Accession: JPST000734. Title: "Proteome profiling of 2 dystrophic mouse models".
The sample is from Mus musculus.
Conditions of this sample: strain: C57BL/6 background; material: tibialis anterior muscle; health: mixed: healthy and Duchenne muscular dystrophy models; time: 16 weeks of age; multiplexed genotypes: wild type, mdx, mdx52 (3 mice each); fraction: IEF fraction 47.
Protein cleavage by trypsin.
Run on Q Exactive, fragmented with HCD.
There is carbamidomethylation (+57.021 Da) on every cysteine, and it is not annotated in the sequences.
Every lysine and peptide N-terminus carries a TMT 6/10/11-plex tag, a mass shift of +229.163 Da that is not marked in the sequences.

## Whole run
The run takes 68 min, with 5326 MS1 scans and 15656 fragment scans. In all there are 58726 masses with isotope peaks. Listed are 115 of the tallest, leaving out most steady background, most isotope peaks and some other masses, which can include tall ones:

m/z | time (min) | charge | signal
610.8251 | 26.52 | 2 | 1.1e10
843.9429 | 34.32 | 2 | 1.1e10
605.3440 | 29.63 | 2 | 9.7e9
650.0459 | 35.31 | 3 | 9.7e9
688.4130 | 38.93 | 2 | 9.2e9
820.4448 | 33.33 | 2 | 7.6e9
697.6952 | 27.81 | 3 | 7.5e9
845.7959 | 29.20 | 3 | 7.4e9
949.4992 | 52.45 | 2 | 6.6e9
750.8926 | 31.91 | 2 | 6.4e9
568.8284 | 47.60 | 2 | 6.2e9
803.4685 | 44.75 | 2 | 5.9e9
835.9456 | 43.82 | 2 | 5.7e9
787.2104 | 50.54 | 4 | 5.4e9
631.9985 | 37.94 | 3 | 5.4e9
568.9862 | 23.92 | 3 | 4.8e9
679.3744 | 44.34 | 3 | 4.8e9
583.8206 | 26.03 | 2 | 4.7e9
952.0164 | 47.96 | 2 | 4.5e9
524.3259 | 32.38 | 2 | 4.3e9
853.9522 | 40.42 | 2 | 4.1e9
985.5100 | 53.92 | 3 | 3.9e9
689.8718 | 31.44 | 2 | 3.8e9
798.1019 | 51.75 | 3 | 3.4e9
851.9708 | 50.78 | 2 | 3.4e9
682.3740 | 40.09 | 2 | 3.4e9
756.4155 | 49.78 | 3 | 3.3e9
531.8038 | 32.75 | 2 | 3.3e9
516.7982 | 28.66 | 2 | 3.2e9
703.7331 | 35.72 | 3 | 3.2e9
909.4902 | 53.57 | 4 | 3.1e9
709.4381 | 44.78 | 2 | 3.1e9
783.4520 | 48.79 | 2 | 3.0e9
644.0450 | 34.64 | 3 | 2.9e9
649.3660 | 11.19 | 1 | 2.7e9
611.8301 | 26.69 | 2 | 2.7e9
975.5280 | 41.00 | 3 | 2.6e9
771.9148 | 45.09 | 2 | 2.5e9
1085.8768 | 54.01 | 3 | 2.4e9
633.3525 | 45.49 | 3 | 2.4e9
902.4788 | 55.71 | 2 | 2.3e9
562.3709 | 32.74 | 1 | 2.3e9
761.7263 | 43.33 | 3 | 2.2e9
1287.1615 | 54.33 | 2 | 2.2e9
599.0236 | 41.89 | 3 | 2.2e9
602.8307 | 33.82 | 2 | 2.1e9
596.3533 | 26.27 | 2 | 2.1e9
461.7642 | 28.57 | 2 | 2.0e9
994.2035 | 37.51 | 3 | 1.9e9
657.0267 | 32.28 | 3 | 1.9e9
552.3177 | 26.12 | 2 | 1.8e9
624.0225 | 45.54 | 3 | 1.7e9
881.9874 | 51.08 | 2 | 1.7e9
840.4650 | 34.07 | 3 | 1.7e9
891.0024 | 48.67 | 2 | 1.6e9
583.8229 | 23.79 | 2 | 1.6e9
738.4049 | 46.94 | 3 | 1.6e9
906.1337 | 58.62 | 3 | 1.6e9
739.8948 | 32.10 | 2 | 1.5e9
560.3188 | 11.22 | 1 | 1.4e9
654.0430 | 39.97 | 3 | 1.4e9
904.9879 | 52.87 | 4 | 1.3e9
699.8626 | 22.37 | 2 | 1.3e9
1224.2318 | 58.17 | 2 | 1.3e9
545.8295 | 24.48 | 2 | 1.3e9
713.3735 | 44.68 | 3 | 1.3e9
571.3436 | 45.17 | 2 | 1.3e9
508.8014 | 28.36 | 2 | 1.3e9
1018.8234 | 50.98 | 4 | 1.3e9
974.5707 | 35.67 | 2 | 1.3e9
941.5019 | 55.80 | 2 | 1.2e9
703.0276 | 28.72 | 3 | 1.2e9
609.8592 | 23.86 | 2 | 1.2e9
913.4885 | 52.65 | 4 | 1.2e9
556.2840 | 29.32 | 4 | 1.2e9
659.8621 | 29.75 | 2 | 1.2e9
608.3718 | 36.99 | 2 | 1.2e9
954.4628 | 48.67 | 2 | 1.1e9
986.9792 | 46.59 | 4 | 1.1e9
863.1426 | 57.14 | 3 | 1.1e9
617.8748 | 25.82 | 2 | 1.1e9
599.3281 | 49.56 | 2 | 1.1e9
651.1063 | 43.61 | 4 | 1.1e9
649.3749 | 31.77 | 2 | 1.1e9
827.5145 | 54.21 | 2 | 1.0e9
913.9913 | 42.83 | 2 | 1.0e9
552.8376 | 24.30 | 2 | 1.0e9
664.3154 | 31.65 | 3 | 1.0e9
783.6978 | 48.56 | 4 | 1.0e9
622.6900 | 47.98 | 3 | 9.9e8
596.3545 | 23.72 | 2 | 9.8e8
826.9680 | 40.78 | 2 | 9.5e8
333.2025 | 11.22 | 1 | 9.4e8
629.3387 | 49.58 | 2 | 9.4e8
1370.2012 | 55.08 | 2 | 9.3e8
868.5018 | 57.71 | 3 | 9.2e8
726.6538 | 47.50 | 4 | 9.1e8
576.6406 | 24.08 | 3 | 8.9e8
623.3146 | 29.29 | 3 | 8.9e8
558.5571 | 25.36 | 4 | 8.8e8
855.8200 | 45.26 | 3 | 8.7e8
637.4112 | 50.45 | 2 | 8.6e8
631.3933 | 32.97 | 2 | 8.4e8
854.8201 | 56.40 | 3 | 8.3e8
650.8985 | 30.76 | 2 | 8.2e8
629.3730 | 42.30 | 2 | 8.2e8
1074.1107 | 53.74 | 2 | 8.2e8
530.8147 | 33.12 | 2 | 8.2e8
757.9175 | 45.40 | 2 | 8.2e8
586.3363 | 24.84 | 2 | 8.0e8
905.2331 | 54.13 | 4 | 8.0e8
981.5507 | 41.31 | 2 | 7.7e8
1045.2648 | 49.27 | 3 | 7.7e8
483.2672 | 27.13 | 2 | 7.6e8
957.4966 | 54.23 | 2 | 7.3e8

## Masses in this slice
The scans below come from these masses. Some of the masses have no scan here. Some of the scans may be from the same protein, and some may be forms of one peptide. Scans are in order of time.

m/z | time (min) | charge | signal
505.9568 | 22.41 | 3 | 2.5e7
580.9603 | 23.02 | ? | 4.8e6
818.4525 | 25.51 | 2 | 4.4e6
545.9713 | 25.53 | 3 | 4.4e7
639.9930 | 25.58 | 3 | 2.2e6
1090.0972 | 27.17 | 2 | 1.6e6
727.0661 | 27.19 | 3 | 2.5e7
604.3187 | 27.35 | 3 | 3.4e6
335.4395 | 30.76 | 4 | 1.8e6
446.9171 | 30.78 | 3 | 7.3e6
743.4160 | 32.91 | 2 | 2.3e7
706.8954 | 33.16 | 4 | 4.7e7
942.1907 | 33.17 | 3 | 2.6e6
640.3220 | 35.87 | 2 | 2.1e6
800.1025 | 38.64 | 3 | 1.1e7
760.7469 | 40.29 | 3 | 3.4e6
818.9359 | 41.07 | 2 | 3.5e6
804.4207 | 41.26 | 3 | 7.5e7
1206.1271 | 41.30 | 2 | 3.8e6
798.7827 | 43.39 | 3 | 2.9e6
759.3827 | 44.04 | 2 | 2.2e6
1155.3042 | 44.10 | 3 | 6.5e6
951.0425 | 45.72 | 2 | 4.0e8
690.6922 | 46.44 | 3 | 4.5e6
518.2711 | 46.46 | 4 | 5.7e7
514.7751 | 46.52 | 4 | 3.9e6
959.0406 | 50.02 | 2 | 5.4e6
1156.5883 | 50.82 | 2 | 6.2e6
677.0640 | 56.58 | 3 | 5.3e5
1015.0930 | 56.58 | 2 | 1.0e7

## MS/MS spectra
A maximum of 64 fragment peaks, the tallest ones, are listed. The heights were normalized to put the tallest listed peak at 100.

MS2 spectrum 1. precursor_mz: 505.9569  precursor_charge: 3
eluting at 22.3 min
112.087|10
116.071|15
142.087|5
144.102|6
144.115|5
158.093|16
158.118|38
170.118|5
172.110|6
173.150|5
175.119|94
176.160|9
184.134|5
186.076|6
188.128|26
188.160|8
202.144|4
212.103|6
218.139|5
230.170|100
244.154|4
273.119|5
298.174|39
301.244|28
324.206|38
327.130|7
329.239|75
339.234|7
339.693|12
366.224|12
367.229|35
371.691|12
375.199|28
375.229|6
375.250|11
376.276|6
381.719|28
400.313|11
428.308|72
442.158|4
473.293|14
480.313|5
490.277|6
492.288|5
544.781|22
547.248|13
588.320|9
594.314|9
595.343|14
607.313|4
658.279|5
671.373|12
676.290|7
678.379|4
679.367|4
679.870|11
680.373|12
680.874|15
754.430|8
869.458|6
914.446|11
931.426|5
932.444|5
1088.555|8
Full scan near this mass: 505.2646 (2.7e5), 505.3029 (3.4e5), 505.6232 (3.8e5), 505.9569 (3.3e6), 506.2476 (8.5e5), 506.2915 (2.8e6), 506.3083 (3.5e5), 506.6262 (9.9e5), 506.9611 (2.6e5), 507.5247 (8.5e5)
Suggested sequence: VVPNN(deam)DKDR, probability 85%; alternatively VVPN(deam)NDKDR, probability 10%
Annotation under the best match: 230.170 is intact tag; 175.119 is y1; 329.239 is b1; 428.308 is b2; 324.206 is y3^2; 381.719 is y4^2; 301.244 is a1; 544.781 is y7^2; 158.093 is y1-17; 473.293 is internal DK; 671.373 is b8^2; 400.313 is a2; 914.446 is internal PNN(deam)DKD; 112.087 is immonium R-17; 588.320 is internal N(deam)DK; 594.314 is y8^2; 1088.555 is y7; 754.430 is b5; 327.130 is internal PNN(deam); 212.103 is internal PN; 869.458 is b6; 273.119 is y2-17; 442.158 is internal PNN(deam)D

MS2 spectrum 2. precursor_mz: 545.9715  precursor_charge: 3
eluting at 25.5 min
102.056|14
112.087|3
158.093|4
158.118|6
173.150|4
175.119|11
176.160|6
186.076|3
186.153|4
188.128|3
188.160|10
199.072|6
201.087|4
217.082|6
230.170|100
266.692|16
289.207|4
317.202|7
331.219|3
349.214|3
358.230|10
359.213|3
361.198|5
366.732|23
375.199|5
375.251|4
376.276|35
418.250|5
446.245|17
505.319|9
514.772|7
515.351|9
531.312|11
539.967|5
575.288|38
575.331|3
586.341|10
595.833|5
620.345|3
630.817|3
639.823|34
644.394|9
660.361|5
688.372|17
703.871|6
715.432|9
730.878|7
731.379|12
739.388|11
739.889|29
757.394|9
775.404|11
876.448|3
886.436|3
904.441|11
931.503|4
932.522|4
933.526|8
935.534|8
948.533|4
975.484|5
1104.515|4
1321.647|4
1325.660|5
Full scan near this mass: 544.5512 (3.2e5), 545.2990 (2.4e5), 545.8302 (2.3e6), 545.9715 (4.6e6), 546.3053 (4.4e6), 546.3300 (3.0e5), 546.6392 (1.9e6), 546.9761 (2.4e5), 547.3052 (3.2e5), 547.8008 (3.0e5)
Suggested sequence: SEELSEAERK, probability 99%
Annotation: 230.170 is intact tag; 575.288 is b3; 376.276 is y1; 366.732 is y4^2; 446.245 is b2; 688.372 is b4; 266.692 is y2^2; 102.056 is immonium E; 531.312 is y7^2; 775.404 is b5; 904.441 is b6; 515.351 is y2-17; 757.394 is b5-18; 644.394 is y3-17; 715.432 is y4-17; 317.202 is b1; 217.082 is internal SE; 199.072 is internal SE-18; 418.250 is a2; 595.833 is y8^2; 539.967 is p-18^3; 660.361 is y9^2; 975.484 is b7; 931.503 is y6-17; 201.087 is internal EA; 289.207 is a1; 948.533 is y6; 630.817 is b9^2; 112.087 is immonium R-17; 876.448 is a6; 886.436 is b6-18

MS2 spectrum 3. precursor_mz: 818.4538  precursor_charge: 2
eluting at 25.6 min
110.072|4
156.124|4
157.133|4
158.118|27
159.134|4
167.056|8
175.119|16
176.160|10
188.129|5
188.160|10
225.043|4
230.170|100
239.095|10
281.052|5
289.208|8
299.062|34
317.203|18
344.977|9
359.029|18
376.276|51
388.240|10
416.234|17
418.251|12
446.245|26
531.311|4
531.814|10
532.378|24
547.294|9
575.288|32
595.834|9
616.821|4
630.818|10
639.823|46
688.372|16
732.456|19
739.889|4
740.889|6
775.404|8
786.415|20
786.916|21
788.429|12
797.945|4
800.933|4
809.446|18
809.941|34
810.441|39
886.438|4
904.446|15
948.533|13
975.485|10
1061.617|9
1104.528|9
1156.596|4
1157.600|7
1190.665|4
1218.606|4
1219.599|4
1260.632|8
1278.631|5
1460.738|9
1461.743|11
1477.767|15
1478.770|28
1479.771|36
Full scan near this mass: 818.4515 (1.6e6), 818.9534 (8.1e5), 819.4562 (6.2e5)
The same neutral mass as scan 2, in a different charge state and at about the same time. The peaks in common include that scan's b5, b6, b7, b9^2, y1, y6, y7^2 and y8^2.
Suggested sequence: SEELSEAERK, probability 99%
Annotation: 230.170 is intact tag; 376.276 is y1; 810.441 is p-17^2 iso1; 809.941 is p-17^2; 575.288 is b3; 446.245 is b2; 532.378 is y2; 732.456 is y4; 317.203 is b1; 809.446 is p-18^2; 688.372 is b4; 904.446 is b6; 948.533 is y6; 418.251 is a2; 975.485 is b7; 630.818 is b9^2; 1061.617 is y7; 547.294 is a3; 595.834 is y8^2; 1104.528 is b8; 289.208 is a1; 775.404 is b5; 1260.632 is b9; 531.311 is y7^2; 886.438 is b6-18; 1190.665 is y8

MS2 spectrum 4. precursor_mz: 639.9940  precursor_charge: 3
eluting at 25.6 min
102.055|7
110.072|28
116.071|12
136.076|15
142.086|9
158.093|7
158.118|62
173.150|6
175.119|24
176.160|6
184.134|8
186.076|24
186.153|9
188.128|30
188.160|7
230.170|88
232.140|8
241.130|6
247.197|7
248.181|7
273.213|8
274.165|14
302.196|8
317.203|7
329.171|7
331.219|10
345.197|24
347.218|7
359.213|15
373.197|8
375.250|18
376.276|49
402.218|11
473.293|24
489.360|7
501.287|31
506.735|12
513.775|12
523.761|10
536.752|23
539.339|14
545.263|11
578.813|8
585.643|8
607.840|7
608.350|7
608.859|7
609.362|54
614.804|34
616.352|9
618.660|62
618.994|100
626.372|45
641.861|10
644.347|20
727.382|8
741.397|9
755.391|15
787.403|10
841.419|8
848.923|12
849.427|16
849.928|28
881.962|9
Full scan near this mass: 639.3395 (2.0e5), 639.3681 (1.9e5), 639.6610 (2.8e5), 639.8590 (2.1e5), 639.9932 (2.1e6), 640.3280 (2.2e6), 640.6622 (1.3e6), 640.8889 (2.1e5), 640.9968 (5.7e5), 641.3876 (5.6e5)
Suggested sequence: DGVE(me)M(ox)TREDSYK, probability 90%
Annotation: 618.994 is p-64^3 iso1; 230.170 is intact tag; 618.660 is p-64^3; 376.276 is y1; 626.372 is y3; 501.287 is b3; 473.293 is a3; 345.197 is b1; 644.347 is b4; 136.076 is immonium Y; 539.339 is y2; 513.775 is y6^2; 402.218 is b2; 741.397 is y4; 616.352 is a4; 727.382 is b5-64; 102.055 is immonium E; 317.203 is a1

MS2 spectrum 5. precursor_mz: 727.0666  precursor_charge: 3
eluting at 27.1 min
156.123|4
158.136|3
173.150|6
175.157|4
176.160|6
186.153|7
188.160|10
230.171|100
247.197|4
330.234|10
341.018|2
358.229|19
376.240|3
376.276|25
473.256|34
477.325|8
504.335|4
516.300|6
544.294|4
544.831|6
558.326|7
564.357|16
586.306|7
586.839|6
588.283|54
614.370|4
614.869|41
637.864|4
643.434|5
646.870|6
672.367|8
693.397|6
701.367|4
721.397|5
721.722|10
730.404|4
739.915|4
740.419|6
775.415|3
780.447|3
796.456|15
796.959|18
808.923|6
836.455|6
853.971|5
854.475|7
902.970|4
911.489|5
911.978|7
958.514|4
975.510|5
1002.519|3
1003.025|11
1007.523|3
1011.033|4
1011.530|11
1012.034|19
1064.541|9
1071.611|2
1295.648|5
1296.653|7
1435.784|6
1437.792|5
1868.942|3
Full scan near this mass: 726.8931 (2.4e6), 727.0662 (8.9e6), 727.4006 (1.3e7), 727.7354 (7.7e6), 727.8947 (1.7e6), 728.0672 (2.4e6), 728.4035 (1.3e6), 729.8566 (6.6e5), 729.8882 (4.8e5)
Suggested sequence: QDDLGKGGNE(me)ESTK, probability 85%
Annotation: 230.171 is intact tag; 588.283 is b3; 473.256 is b2; 376.276 is y1; 358.229 is b1; 796.959 is y11^2 iso1; 564.357 is y3; 796.456 is y11^2; 330.234 is a1; 1064.541 is y8; 672.367 is b9^2; 477.325 is y2; 854.475 is y12^2 iso1; 558.326 is b6^2; 740.419 is y10^2 iso1; 586.839 is b7^2; 693.397 is y4; 836.455 is y5; 721.397 is p-17^3; 853.971 is y12^2; 911.489 is y13^2; 701.367 is b4; 739.915 is y10^2; 902.970 is y13-17^2; 1007.523 is y7

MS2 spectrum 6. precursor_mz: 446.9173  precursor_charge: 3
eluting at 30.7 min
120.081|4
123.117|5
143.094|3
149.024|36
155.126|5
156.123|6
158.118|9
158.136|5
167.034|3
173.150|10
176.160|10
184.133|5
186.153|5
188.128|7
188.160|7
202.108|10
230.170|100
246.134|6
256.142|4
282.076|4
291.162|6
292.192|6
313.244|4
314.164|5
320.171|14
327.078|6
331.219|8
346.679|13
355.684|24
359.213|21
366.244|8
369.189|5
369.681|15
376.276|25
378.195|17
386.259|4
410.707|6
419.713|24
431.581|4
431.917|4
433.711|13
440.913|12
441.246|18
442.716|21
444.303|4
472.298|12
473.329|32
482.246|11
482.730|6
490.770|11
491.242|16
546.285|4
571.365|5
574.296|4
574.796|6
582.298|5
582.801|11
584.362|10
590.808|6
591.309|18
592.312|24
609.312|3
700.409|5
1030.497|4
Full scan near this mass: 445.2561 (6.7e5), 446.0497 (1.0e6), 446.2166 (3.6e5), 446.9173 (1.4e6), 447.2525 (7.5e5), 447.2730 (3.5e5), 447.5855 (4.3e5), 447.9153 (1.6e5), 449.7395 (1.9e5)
Suggested sequence: none found

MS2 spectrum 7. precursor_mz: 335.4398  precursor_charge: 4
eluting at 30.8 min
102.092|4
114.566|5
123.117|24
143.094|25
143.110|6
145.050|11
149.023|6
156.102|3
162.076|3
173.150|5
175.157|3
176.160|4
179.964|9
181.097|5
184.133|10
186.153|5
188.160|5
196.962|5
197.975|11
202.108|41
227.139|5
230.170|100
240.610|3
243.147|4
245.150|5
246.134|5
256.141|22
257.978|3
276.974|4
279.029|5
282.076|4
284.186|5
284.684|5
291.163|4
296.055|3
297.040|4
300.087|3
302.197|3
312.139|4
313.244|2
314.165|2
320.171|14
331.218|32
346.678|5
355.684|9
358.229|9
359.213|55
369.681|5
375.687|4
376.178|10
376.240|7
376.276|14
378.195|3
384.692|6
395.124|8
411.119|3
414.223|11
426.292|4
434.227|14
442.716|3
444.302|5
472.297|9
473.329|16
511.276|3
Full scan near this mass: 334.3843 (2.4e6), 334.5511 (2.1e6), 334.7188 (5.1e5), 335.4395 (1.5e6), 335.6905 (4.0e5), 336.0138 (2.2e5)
Suggested sequence: unknown

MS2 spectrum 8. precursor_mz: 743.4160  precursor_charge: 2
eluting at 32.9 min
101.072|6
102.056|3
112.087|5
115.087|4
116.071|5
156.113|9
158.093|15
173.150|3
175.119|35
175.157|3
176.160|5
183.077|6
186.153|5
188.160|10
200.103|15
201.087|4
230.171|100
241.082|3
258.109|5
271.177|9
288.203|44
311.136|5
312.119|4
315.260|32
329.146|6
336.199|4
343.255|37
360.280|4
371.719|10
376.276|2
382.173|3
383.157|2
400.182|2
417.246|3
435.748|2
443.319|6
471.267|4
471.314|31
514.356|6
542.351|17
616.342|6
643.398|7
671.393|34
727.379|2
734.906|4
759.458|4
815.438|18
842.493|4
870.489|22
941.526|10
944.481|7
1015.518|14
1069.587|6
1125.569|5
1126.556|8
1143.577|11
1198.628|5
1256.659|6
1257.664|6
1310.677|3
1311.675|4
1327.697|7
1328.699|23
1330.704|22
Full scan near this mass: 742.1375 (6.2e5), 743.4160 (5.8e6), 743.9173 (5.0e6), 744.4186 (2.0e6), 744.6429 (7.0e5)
Suggested sequence: LQAEAQAQELR, probability 99%
Annotation: 230.171 is intact tag; 288.203 is y2; 343.255 is b1; 175.119 is y1; 671.393 is b4; 315.260 is a1; 471.314 is b2; 870.489 is b6; 815.438 is y7; 542.351 is b3; 200.103 is internal QA; 158.093 is y1-17; 1015.518 is y9; 1143.577 is y10; 941.526 is b7; 271.177 is y2-17; 1126.556 is y10-17; 944.481 is y8; 643.398 is a4; 616.342 is y5; 329.146 is internal QAE; 1069.587 is b8; 514.356 is a3; 443.319 is a2; 101.072 is immonium Q; 183.077 is internal AE-18; 1198.628 is b9; 258.109 is internal QE; 311.136 is internal QAE-18; 112.087 is immonium R-17; 1125.569 is y10-18; 734.906 is p-17^2; 201.087 is internal AE; 842.493 is a6; 417.246 is y3; 102.056 is immonium E; 400.182 is internal QAEA; 727.379 is y6-17

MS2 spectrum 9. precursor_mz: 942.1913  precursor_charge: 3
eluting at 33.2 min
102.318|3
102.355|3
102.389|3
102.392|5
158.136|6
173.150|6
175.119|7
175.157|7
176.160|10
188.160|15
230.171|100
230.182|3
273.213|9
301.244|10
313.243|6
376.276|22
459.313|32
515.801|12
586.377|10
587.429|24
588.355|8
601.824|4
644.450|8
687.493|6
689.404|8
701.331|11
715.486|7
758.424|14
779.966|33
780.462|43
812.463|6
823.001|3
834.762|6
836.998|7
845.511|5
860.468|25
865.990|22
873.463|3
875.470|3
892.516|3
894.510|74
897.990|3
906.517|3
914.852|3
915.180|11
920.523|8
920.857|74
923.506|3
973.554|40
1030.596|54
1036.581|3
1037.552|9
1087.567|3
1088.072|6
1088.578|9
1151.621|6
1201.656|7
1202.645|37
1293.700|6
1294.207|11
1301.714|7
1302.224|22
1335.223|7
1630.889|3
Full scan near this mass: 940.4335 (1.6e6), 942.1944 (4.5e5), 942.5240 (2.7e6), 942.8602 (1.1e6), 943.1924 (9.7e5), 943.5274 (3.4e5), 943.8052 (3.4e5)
Suggested sequence: KGAAEDGDKLDIGNTEM(ox)K, probability 99%
Annotation: 230.171 is intact tag; 920.857 is p-64^3; 894.510 is b11^2; 1030.596 is b6; 780.462 is b9^2; 973.554 is y7-64; 1202.645 is b8; 459.313 is y2-64; 860.468 is y11-18^2; 587.429 is b1; 376.276 is y1; 865.990 is y12-64^2; 515.801 is b6^2; 586.377 is internal DKL; 1037.552 is y7; 1088.578 is y8-64; 689.404 is y4-64; 644.450 is b2; 588.355 is y3-64; 836.998 is b10^2; 715.486 is b3; 1201.656 is y9-64; 687.493 is a3; 1151.621 is b16^2; 601.824 is b8^2; 897.990 is y12^2; 1036.581 is b14^2

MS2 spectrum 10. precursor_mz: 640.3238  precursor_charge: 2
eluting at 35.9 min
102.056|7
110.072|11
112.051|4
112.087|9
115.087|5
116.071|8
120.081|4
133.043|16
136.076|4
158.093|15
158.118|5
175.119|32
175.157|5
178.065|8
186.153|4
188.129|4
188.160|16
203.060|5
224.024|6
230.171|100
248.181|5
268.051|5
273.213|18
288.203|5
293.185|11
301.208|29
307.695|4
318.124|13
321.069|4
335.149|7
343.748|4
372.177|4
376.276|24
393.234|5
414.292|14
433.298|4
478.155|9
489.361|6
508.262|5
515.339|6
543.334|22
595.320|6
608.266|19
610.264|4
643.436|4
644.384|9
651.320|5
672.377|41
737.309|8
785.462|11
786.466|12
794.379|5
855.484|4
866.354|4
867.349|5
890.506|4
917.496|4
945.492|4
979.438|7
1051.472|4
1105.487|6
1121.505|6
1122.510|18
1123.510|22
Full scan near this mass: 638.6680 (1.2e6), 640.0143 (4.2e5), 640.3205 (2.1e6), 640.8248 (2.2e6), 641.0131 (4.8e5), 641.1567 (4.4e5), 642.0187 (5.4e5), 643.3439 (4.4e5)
Suggested sequence: ALEELCCR, probability 99%
Annotation: 230.171 is intact tag; 672.377 is b4; 175.119 is y1; 301.208 is b1; 543.334 is b3; 608.266 is y4; 273.213 is a1; 133.043 is immonium C(cam); 158.093 is y1-17; 414.292 is b2; 318.124 is y2-17; 785.462 is b5; 644.384 is a4; 112.087 is immonium R-17; 478.155 is y3-17; 737.309 is y5; 335.149 is y2; 102.056 is immonium E; 979.438 is y7; 515.339 is a3; 945.492 is b6; 917.496 is a6; 372.177 is internal LEE; 866.354 is y6

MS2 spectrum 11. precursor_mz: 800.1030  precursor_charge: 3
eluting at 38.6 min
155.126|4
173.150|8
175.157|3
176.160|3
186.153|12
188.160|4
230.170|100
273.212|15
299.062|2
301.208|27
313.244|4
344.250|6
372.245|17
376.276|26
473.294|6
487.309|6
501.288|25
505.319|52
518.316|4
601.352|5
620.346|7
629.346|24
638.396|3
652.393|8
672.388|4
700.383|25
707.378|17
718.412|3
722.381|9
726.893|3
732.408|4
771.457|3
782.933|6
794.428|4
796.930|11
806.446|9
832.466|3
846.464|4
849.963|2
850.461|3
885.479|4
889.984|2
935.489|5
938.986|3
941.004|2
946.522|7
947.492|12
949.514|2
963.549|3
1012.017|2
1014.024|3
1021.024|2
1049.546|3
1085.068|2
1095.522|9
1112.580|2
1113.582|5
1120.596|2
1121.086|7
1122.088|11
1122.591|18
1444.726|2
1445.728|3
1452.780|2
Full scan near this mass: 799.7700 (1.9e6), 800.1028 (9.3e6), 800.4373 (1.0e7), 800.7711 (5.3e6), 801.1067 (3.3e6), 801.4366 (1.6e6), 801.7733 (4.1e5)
Suggested sequence: AAEQAVFKCEVSDEK, probability 99%
Annotation: 230.170 is intact tag; 505.319 is y2; 301.208 is b1; 376.276 is y1; 501.288 is b3; 700.383 is b5; 629.346 is b4; 707.378 is y4; 372.245 is b2; 273.212 is a1; 947.492 is b13^2; 796.930 is b10^2; 806.446 is y5; 1095.522 is y7; 652.393 is b8^2; 620.346 is y3; 946.522 is b7; 487.309 is y2-18; 473.294 is a3; 344.250 is a2; 601.352 is a4; 935.489 is y6; 794.428 is p-17^3; 672.388 is a5; 885.479 is y11^2; 732.408 is b9^2; 846.464 is b11^2; 1049.546 is y14^2; 726.893 is y8^2; 850.461 is y10^2 iso1; 1014.024 is y13^2; 938.986 is b13-17^2; 849.963 is y10^2; 949.514 is y12^2; 1012.017 is b14^2; 941.004 is y12-17^2; 1452.780 is y8; 889.984 is b12^2

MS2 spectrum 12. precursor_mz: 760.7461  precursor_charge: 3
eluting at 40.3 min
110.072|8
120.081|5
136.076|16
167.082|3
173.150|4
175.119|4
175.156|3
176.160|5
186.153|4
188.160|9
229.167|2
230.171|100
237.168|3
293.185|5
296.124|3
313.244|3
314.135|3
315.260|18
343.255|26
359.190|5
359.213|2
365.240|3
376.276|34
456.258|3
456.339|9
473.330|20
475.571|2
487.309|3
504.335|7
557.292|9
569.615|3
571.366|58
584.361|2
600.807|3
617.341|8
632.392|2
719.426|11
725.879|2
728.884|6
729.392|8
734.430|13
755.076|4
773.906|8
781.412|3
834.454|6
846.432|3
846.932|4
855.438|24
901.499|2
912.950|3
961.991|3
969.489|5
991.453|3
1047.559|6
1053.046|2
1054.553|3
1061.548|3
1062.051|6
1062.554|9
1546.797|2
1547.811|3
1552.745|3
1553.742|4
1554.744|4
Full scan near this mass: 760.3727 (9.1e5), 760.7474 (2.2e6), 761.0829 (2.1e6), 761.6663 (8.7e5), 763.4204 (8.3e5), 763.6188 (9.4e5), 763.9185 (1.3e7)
Suggested sequence: ILDYPSEVSGRN(deam)SQQK, probability 98%
Annotation: 230.171 is intact tag; 571.366 is b3; 376.276 is y1; 343.255 is b1; 855.438 is y13^2; 315.260 is a1; 136.076 is immonium Y; 734.430 is b4; 719.426 is y4; 456.339 is b2; 773.906 is y12^2; 617.341 is y9^2; 504.335 is y2; 834.454 is y5; 1047.559 is b7; 969.489 is y15^2; 846.932 is y13-17^2; 755.076 is p-17^3; 296.124 is internal PSE-18; 912.950 is y14^2; 487.309 is y2-17; 846.432 is y13-18^2; 1547.811 is y12 iso1; 781.412 is b12^2; 314.135 is internal PSE; 632.392 is y3; 1546.797 is y12

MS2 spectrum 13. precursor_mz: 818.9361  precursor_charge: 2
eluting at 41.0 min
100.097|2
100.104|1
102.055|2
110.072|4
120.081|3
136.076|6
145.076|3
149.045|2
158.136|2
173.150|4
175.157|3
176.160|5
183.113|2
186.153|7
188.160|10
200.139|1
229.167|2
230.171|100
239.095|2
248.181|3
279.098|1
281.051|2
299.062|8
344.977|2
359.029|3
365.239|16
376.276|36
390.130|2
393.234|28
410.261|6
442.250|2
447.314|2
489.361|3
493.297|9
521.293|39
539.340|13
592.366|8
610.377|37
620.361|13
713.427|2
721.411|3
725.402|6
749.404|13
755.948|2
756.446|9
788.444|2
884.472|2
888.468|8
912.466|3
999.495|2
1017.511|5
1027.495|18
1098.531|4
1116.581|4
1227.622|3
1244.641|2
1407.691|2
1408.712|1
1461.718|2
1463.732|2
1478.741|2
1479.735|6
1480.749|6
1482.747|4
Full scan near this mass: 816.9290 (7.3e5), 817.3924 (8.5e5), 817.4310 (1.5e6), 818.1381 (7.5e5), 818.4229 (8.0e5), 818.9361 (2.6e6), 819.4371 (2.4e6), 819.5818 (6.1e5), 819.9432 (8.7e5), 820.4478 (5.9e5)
Suggested sequence: YQVEYDAYK, probability 99%
Annotation: 230.171 is intact tag; 521.293 is b2; 610.377 is y3; 376.276 is y1; 393.234 is b1; 1027.495 is b6; 365.239 is a1; 539.340 is y2; 749.404 is b4; 620.361 is b3; 493.297 is a2; 592.366 is a3; 888.468 is y5; 725.402 is y4; 136.076 is immonium Y; 1017.511 is y6; 1116.581 is y7; 1098.531 is b7; 912.466 is b5; 721.411 is a4; 1227.622 is y8-17; 884.472 is a5; 1244.641 is y8; 102.055 is immonium E; 999.495 is y6-18; 279.098 is internal YD

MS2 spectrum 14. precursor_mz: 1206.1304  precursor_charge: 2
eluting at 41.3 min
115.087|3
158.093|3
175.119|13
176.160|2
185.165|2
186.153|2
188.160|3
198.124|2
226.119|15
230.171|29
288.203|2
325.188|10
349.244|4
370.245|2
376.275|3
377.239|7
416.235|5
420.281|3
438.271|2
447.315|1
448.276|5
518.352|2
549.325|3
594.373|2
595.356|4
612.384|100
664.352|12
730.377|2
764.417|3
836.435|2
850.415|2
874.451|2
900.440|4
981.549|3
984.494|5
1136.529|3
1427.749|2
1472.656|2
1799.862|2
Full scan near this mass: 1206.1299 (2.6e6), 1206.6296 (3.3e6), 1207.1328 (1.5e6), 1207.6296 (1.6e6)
Suggested sequence: FATDGEGYKPCDPQVIR, probability 99%
Annotation: 612.384 is y5; 230.171 is intact tag; 226.119 is internal PQ; 175.119 is y1; 664.352 is b4; 325.188 is internal PQV; 377.239 is b1; 448.276 is b2; 984.494 is y8; 595.356 is y5-17; 900.440 is b12^2; 349.244 is a1; 158.093 is y1-17; 549.325 is b3; 420.281 is a2; 850.415 is b6; 874.451 is y13^2; 438.271 is internal PQVI; 1799.862 is b12; 1427.749 is b9; 370.245 is y3-17; 288.203 is y2; 198.124 is internal PQ-28; 730.377 is internal KPCD

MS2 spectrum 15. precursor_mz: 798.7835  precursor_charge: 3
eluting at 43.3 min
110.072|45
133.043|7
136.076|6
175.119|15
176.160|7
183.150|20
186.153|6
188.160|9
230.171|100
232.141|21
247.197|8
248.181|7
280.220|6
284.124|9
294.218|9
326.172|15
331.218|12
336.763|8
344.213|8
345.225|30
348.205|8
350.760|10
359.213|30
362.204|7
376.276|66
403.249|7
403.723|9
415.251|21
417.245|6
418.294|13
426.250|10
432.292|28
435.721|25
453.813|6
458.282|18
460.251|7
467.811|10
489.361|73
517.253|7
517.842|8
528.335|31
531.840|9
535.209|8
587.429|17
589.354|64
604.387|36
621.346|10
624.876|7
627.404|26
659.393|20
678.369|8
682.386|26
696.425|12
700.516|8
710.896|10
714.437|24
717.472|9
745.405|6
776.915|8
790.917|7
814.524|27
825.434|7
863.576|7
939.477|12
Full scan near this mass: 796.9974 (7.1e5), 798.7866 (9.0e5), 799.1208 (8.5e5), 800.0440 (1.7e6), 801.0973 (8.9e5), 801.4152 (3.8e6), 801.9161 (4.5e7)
Suggested sequence: KLYAQDADGCPIDIK, probability 99%
Annotation: 230.171 is intact tag; 489.361 is y2; 376.276 is y1; 589.354 is b6^2; 604.387 is y3; 432.292 is b3^2; 814.524 is y5; 682.386 is b8^2; 587.429 is b1; 326.172 is internal PID; 710.896 is b9^2; 350.760 is b2^2; 467.811 is b4^2; 531.840 is b5^2; 717.472 is y4; 294.218 is b1^2; 700.516 is b2; 863.576 is b3; 624.876 is b7^2; 790.917 is b10^2; 133.043 is immonium C(cam); 136.076 is immonium Y

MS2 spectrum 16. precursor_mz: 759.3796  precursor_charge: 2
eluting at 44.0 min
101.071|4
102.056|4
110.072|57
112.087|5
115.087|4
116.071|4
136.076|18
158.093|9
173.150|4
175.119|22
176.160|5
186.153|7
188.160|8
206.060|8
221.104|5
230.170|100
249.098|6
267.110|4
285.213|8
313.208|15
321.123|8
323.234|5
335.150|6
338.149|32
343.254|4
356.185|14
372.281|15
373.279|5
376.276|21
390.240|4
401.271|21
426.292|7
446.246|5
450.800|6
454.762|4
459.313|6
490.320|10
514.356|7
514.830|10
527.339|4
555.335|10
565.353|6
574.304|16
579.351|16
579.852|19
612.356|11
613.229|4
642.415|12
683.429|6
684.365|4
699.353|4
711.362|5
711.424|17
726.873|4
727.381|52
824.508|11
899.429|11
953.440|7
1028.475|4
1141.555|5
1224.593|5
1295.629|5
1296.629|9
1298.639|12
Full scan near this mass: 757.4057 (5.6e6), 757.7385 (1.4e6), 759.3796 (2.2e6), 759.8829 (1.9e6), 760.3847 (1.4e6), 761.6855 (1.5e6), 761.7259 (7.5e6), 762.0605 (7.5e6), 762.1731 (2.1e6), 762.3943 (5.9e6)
Suggested sequence: M(ox)IEGVLYEM(diox)R, probability 90%
Annotation: 230.170 is intact tag; 727.381 is p-64^2; 338.149 is y2; 175.119 is y1; 136.076 is immonium Y; 711.424 is b5-64; 824.508 is b6-64; 612.356 is b4-64; 899.429 is y7; 555.335 is b3-64; 158.093 is y1-17; 321.123 is y2-17; 426.292 is b2-64; 112.087 is immonium R-17; 1141.555 is y9; 102.056 is immonium E; 1028.475 is y8; 613.229 is y4-17

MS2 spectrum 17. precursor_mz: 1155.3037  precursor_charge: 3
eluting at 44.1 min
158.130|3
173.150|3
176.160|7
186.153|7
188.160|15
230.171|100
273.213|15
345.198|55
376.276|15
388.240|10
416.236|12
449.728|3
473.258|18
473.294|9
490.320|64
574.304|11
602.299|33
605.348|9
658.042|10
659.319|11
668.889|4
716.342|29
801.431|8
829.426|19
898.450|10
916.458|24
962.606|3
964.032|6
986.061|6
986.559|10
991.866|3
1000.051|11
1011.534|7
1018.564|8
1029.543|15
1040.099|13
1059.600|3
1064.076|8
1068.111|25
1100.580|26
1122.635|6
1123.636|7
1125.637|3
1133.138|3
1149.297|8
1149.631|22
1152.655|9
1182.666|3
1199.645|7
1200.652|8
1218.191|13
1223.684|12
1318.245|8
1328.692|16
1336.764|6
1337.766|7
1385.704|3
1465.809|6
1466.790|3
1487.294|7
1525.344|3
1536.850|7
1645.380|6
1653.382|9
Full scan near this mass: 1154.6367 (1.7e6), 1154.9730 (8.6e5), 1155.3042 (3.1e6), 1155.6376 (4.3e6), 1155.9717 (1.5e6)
Suggested sequence: DAGEGGLSLAVEGPSKAEITCKDNK via the M+1 peak, probability 99%
Annotation: 230.171 is intact tag; 490.320 is y2; 345.198 is b1; 602.299 is b4; 716.342 is b6; 1100.580 is b10; 1068.111 is y13^2; 916.458 is b8; 1149.631 is p-17^3 iso1; 829.426 is b7; 473.258 is b3; 1328.692 is b12; 1029.543 is b9; 376.276 is y1; 1223.684 is y6; 416.236 is b2; 659.319 is b5; 574.304 is a4; 388.240 is a2; 898.450 is b8-18; 605.348 is y3; 473.294 is y2-17; 1200.652 is b11 iso1; 801.431 is a7; 1064.076 is b18^2; 1149.297 is p-17^3; 1199.645 is b11; 1487.294 is b23^2; 1123.636 is y14-18^2; 1536.850 is y9; 1337.766 is y7 iso1; 1011.534 is b9-18; 1465.809 is y8; 964.032 is b16^2; 1336.764 is y7; 1122.635 is y5; 668.889 is y7^2; 1059.600 is y13-17^2; 1385.704 is b13; 962.606 is y4

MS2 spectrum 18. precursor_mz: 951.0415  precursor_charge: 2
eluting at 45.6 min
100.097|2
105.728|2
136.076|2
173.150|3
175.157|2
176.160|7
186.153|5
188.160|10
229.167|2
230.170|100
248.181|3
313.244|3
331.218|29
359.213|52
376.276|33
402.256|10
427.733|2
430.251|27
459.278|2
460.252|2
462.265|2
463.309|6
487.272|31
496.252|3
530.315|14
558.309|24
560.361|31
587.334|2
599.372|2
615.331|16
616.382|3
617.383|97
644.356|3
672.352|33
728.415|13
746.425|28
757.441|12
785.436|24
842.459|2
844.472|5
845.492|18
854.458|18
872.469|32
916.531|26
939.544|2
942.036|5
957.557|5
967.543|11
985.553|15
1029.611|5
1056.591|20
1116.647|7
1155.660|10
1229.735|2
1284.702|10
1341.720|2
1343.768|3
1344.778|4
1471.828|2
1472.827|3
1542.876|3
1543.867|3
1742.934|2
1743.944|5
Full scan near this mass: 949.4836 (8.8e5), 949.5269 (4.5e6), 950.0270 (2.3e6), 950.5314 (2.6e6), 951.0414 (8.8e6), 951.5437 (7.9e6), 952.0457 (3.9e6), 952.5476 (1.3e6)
Suggested sequence: EAGAGGLSIAVEGPSK, probability 99%
Annotation: 230.170 is intact tag; 617.383 is y4; 359.213 is b1; 672.352 is b6; 376.276 is y1; 872.469 is b8; 560.361 is y3; 487.272 is b3; 331.218 is a1; 746.425 is y5; 430.251 is b2; 916.531 is y7; 558.309 is b4; 785.436 is b7; 1056.591 is b10; 854.458 is b8-18; 845.492 is y6; 615.331 is b5; 985.553 is b9; 530.315 is a4; 728.415 is y5-18; 757.441 is a7; 967.543 is b9-18; 402.256 is a2; 1284.702 is b12; 1155.660 is b11; 1116.647 is y9; 463.309 is y2; 844.472 is a8; 957.557 is a9; 942.036 is p-18^2; 1029.611 is y8; 1344.778 is y12 iso1; 1543.867 is y15 iso1; 644.356 is a6; 1343.768 is y12; 1472.827 is y14 iso1; 1542.876 is y15; 599.372 is y4-18; 1341.720 is b13; 1471.828 is y14; 459.278 is a3; 587.334 is a5; 1229.735 is y10

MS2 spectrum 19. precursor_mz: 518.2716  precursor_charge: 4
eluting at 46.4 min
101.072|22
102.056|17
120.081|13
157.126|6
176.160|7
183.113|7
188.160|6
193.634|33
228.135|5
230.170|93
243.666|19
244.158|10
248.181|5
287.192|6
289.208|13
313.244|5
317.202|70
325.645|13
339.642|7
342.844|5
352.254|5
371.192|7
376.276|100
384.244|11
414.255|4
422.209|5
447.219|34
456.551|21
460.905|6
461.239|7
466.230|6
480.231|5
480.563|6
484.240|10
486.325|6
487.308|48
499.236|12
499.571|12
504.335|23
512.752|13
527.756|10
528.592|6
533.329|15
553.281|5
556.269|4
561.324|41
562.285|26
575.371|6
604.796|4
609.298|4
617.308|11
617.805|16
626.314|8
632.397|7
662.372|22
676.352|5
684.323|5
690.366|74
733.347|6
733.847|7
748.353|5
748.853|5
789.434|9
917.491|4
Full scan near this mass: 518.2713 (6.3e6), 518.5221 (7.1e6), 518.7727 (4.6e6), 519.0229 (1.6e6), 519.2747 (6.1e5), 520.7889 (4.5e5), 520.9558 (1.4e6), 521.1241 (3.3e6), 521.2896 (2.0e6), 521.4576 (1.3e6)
Suggested sequence: SPFEVQVSPEAGAQK plus a calcium ion in place of two protons (+37.947 Da), site not determined, probability 90%
Annotation: 376.276 is y1; 230.170 is intact tag; 690.366 is b4; 317.202 is b1; 487.308 is y2-17; 561.324 is b3; 504.335 is y2; 101.072 is immonium Q; 662.372 is a4; 102.056 is immonium E; 533.329 is a3; 120.081 is immonium F; 289.208 is a1; 484.240 is y7^2; 244.158 is y2-17^2; 527.756 is y8^2; 789.434 is b5; 632.397 is y4; 486.325 is y2-18; 575.371 is y3; 228.135 is internal VQ; 414.255 is b2; 917.491 is b6

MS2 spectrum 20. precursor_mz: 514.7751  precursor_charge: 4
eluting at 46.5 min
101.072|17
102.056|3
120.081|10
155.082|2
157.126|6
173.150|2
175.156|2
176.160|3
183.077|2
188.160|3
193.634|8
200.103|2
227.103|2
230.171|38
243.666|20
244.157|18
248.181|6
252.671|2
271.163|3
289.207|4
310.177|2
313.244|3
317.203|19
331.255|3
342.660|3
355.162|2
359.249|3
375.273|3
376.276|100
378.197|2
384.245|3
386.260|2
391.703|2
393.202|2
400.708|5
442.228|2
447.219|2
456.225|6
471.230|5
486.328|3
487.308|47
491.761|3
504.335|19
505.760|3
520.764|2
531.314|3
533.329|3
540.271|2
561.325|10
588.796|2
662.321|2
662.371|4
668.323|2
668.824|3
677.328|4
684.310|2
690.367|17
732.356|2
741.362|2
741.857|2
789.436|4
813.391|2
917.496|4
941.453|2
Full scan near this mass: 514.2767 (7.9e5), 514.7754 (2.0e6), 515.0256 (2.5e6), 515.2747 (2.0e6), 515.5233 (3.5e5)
Suggested sequence: no reliable match

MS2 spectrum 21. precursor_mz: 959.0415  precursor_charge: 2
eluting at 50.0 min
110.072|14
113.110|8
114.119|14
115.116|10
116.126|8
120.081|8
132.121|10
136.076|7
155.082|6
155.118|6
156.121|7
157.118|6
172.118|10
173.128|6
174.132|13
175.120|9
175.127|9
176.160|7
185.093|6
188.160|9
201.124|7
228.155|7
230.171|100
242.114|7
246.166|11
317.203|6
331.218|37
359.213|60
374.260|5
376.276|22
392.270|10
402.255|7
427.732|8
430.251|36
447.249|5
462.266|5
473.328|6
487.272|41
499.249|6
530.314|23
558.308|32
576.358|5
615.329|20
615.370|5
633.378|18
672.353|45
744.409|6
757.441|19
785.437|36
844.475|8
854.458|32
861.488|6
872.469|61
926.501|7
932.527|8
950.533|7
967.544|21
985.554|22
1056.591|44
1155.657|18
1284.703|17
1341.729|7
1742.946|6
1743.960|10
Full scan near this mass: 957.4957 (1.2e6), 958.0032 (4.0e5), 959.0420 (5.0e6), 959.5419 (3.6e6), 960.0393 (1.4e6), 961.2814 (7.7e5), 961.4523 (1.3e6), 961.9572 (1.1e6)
Relative to scan 18, the neutral mass is about 16.00 Da heavier. Recurring here: that scan's b7, b8, b9, b10, b11, b12, b13 and y1. Moved by the same mass: that scan's y3 to 576.358, y4 to 633.378, y6 to 861.488, y7 to 932.527.
Suggested sequence: EAGAGGLSIAVEGP(ox)SK, probability 75%
Annotation: 230.171 is intact tag; 872.469 is b8; 359.213 is b1; 672.353 is b6; 1056.591 is b10; 487.272 is b3; 331.218 is a1; 430.251 is b2; 785.437 is b7; 558.308 is b4; 854.458 is b8-18; 530.314 is a4; 985.554 is b9; 376.276 is y1; 967.544 is b9-18; 615.329 is b5; 757.441 is a7; 633.378 is y4; 1155.657 is b11; 1284.703 is b12; 844.475 is a8; 932.527 is y7; 201.124 is internal LS; 402.255 is a2; 950.533 is p-17^2; 1341.729 is b13; 861.488 is y6; 173.128 is internal LS-28; 576.358 is y3; 615.370 is y4-18

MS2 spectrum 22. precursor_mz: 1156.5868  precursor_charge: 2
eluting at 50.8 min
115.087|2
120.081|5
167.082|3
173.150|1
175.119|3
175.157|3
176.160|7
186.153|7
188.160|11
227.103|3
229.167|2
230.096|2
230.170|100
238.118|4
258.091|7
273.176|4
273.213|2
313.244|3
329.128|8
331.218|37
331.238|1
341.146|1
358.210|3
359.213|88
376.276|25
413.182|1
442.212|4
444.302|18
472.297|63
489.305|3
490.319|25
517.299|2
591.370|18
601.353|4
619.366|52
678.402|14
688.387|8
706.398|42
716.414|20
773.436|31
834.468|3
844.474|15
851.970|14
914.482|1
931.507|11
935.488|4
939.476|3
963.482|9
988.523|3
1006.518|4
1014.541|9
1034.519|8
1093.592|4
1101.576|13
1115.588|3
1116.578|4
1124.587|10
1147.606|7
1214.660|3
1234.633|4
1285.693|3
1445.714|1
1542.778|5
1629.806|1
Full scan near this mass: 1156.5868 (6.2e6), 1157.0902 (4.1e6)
Suggested sequence: ELFSPCALSM(ox)SAGPENK, probability 99%
Annotation: 230.170 is intact tag; 359.213 is b1; 472.297 is b2; 619.366 is b3; 706.398 is b4; 331.218 is a1; 773.436 is y5; 376.276 is y1; 490.319 is y2; 716.414 is y4; 444.302 is a2; 591.370 is a3; 844.474 is y6; 678.402 is a4; 1101.576 is y9-64; 931.507 is y7; 1124.587 is p-64^2; 963.482 is b6; 1014.541 is y8-64; 688.387 is b4-18; 1034.519 is b7; 329.128 is internal PCA; 1147.606 is b8; 258.091 is internal PC; 1542.778 is y13-64; 120.081 is immonium F; 442.212 is internal PCAL; 935.488 is a6; 601.353 is b3-18; 1234.633 is b9; 1006.518 is a7; 1285.693 is y11-64; 1214.660 is y10-64; 227.103 is internal PE; 230.096 is internal PC-28; 341.146 is internal PEN; 914.482 is y7-17; 1629.806 is y14-64

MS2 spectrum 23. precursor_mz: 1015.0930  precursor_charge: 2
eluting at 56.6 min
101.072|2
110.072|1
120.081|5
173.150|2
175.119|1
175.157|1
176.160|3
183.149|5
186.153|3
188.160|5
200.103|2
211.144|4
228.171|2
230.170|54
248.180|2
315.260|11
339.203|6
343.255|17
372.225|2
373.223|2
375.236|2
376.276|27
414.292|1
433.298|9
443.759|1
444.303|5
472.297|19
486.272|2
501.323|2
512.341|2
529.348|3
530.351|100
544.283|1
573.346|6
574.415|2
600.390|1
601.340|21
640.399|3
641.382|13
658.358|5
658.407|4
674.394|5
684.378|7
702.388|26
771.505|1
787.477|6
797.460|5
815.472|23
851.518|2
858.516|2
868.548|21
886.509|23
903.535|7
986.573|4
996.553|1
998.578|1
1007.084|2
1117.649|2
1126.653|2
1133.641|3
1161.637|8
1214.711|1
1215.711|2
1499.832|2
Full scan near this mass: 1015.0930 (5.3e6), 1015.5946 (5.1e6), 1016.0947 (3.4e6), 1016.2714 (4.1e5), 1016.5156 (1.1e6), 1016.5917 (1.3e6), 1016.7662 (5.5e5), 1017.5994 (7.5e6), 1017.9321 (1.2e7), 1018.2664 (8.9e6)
Suggested sequence: LEETLAQFPLQPGK, probability 99%
Annotation: 530.351 is y3; 230.170 is intact tag; 376.276 is y1; 702.388 is b4; 815.472 is b5; 886.509 is b6; 868.548 is y6; 601.340 is b3; 472.297 is b2; 343.255 is b1; 641.382 is y4-17; 315.260 is a1; 433.298 is y2; 1161.637 is b8; 684.378 is b4-18; 787.477 is a5; 573.346 is a3; 339.203 is internal PLQ; 183.149 is internal PL-28; 120.081 is immonium F; 674.394 is a4; 797.460 is b5-18; 444.303 is a2; 211.144 is internal PL; 658.407 is y4; 640.399 is y4-18; 1133.641 is a8; 101.072 is immonium Q; 851.518 is y6-17; 200.103 is internal AQ; 858.516 is a6; 512.341 is y3-18; 1499.832 is b11; 486.272 is internal QFPL; 1215.711 is y9 iso1; 1126.653 is y8-17; 996.553 is b7-18; 1214.711 is y9

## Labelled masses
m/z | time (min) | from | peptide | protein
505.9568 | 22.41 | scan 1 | VVPNN(deam)DKDR (site uncertain) | Flnc
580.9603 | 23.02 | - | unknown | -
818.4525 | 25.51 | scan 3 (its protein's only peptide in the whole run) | SEELSEAERK | Cygb (rests on one peptide)
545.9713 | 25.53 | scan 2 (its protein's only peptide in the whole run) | SEELSEAERK | Cygb (rests on one peptide)
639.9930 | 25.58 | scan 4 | DGVE(me)M(ox)TREDSYK | Mybpc2
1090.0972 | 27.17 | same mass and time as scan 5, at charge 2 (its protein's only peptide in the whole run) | QDDLGKGGNE(me)ESTK | Sod1 (rests on one peptide)
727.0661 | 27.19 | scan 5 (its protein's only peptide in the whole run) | QDDLGKGGNE(me)ESTK | Sod1 (rests on one peptide)
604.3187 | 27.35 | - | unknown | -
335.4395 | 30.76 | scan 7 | unknown | -
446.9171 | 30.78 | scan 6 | unknown | -
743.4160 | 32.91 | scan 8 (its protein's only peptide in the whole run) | LQAEAQAQELR | Fyco1 (rests on one peptide)
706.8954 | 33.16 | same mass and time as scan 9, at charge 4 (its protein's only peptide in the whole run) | KGAAEDGDKLDIGNTEM(ox)K | Bcap31 (rests on one peptide)
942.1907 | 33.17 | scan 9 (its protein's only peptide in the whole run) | KGAAEDGDKLDIGNTEM(ox)K | Bcap31 (rests on one peptide)
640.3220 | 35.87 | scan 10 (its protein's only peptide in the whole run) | ALEELCCR | P2rx7 (rests on one peptide)
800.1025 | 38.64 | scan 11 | AAEQAVFKCEVSDEK | Mybpc2
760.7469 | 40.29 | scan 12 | ILDYPSEVSGRN(deam)SQQK | Mlip
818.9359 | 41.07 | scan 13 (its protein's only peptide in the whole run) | YQVEYDAYK | Tmem11 (rests on one peptide)
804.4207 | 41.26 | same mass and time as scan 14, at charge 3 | FATDGEGYKPCDPQVIR | Sptbn1
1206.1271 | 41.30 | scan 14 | FATDGEGYKPCDPQVIR | Sptbn1
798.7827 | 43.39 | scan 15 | KLYAQDADGCPIDIK | Flnc
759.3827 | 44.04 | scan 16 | M(ox)IEGVLYEM(diox)R | Mybpc2
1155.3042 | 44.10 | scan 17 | DAGEGGLSLAVEGPSKAEITCKDNK via the M+1 peak | Flnc
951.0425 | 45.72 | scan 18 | EAGAGGLSIAVEGPSK | Flnc (or a close relative)
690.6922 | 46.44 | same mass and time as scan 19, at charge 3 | SPFEVQVSPEAGAQK + a calcium ion in place of two protons (+37.947 Da) (site open) | Flnc
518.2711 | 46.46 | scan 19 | SPFEVQVSPEAGAQK, carrying a calcium ion in place of two protons (+37.947 Da) at an undetermined site | Flnc
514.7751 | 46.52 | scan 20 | unknown | -
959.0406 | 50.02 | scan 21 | EAGAGGLSIAVEGP(ox)SK (uncertain) | Flnc (or a close relative), if the peptide is right
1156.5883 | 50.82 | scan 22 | ELFSPCALSM(ox)SAGPENK | Mlip
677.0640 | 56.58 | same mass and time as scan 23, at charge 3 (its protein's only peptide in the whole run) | LEETLAQFPLQPGK | Trappc9 (rests on one peptide)
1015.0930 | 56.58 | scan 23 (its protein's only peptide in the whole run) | LEETLAQFPLQPGK | Trappc9 (rests on one peptide)

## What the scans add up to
- Scans 1, 15, 17, 18 and 19: 5 peptides of Filamin-C (Flnc, Q8VHX6). These scans cover residues 327-335, 560-574, 704-718, 1887-1911 and 2342-2357 of its 2726 residues. 1 of the peptides could also come from a close relative. Scan 21 may belong here too.
- Scans 4, 11 and 16: 3 peptides of Myosin-binding protein C, fast-type (Mybpc2, Q5XKE0). These scans cover residues 376-387, 447-461 and 698-707 of its 1136 residues.
- Scans 12 and 22: 2 peptides of Muscular LMNA-interacting protein (Mlip, Q5FW52). These scans cover residues 88-103 and 694-710 of its 967 residues.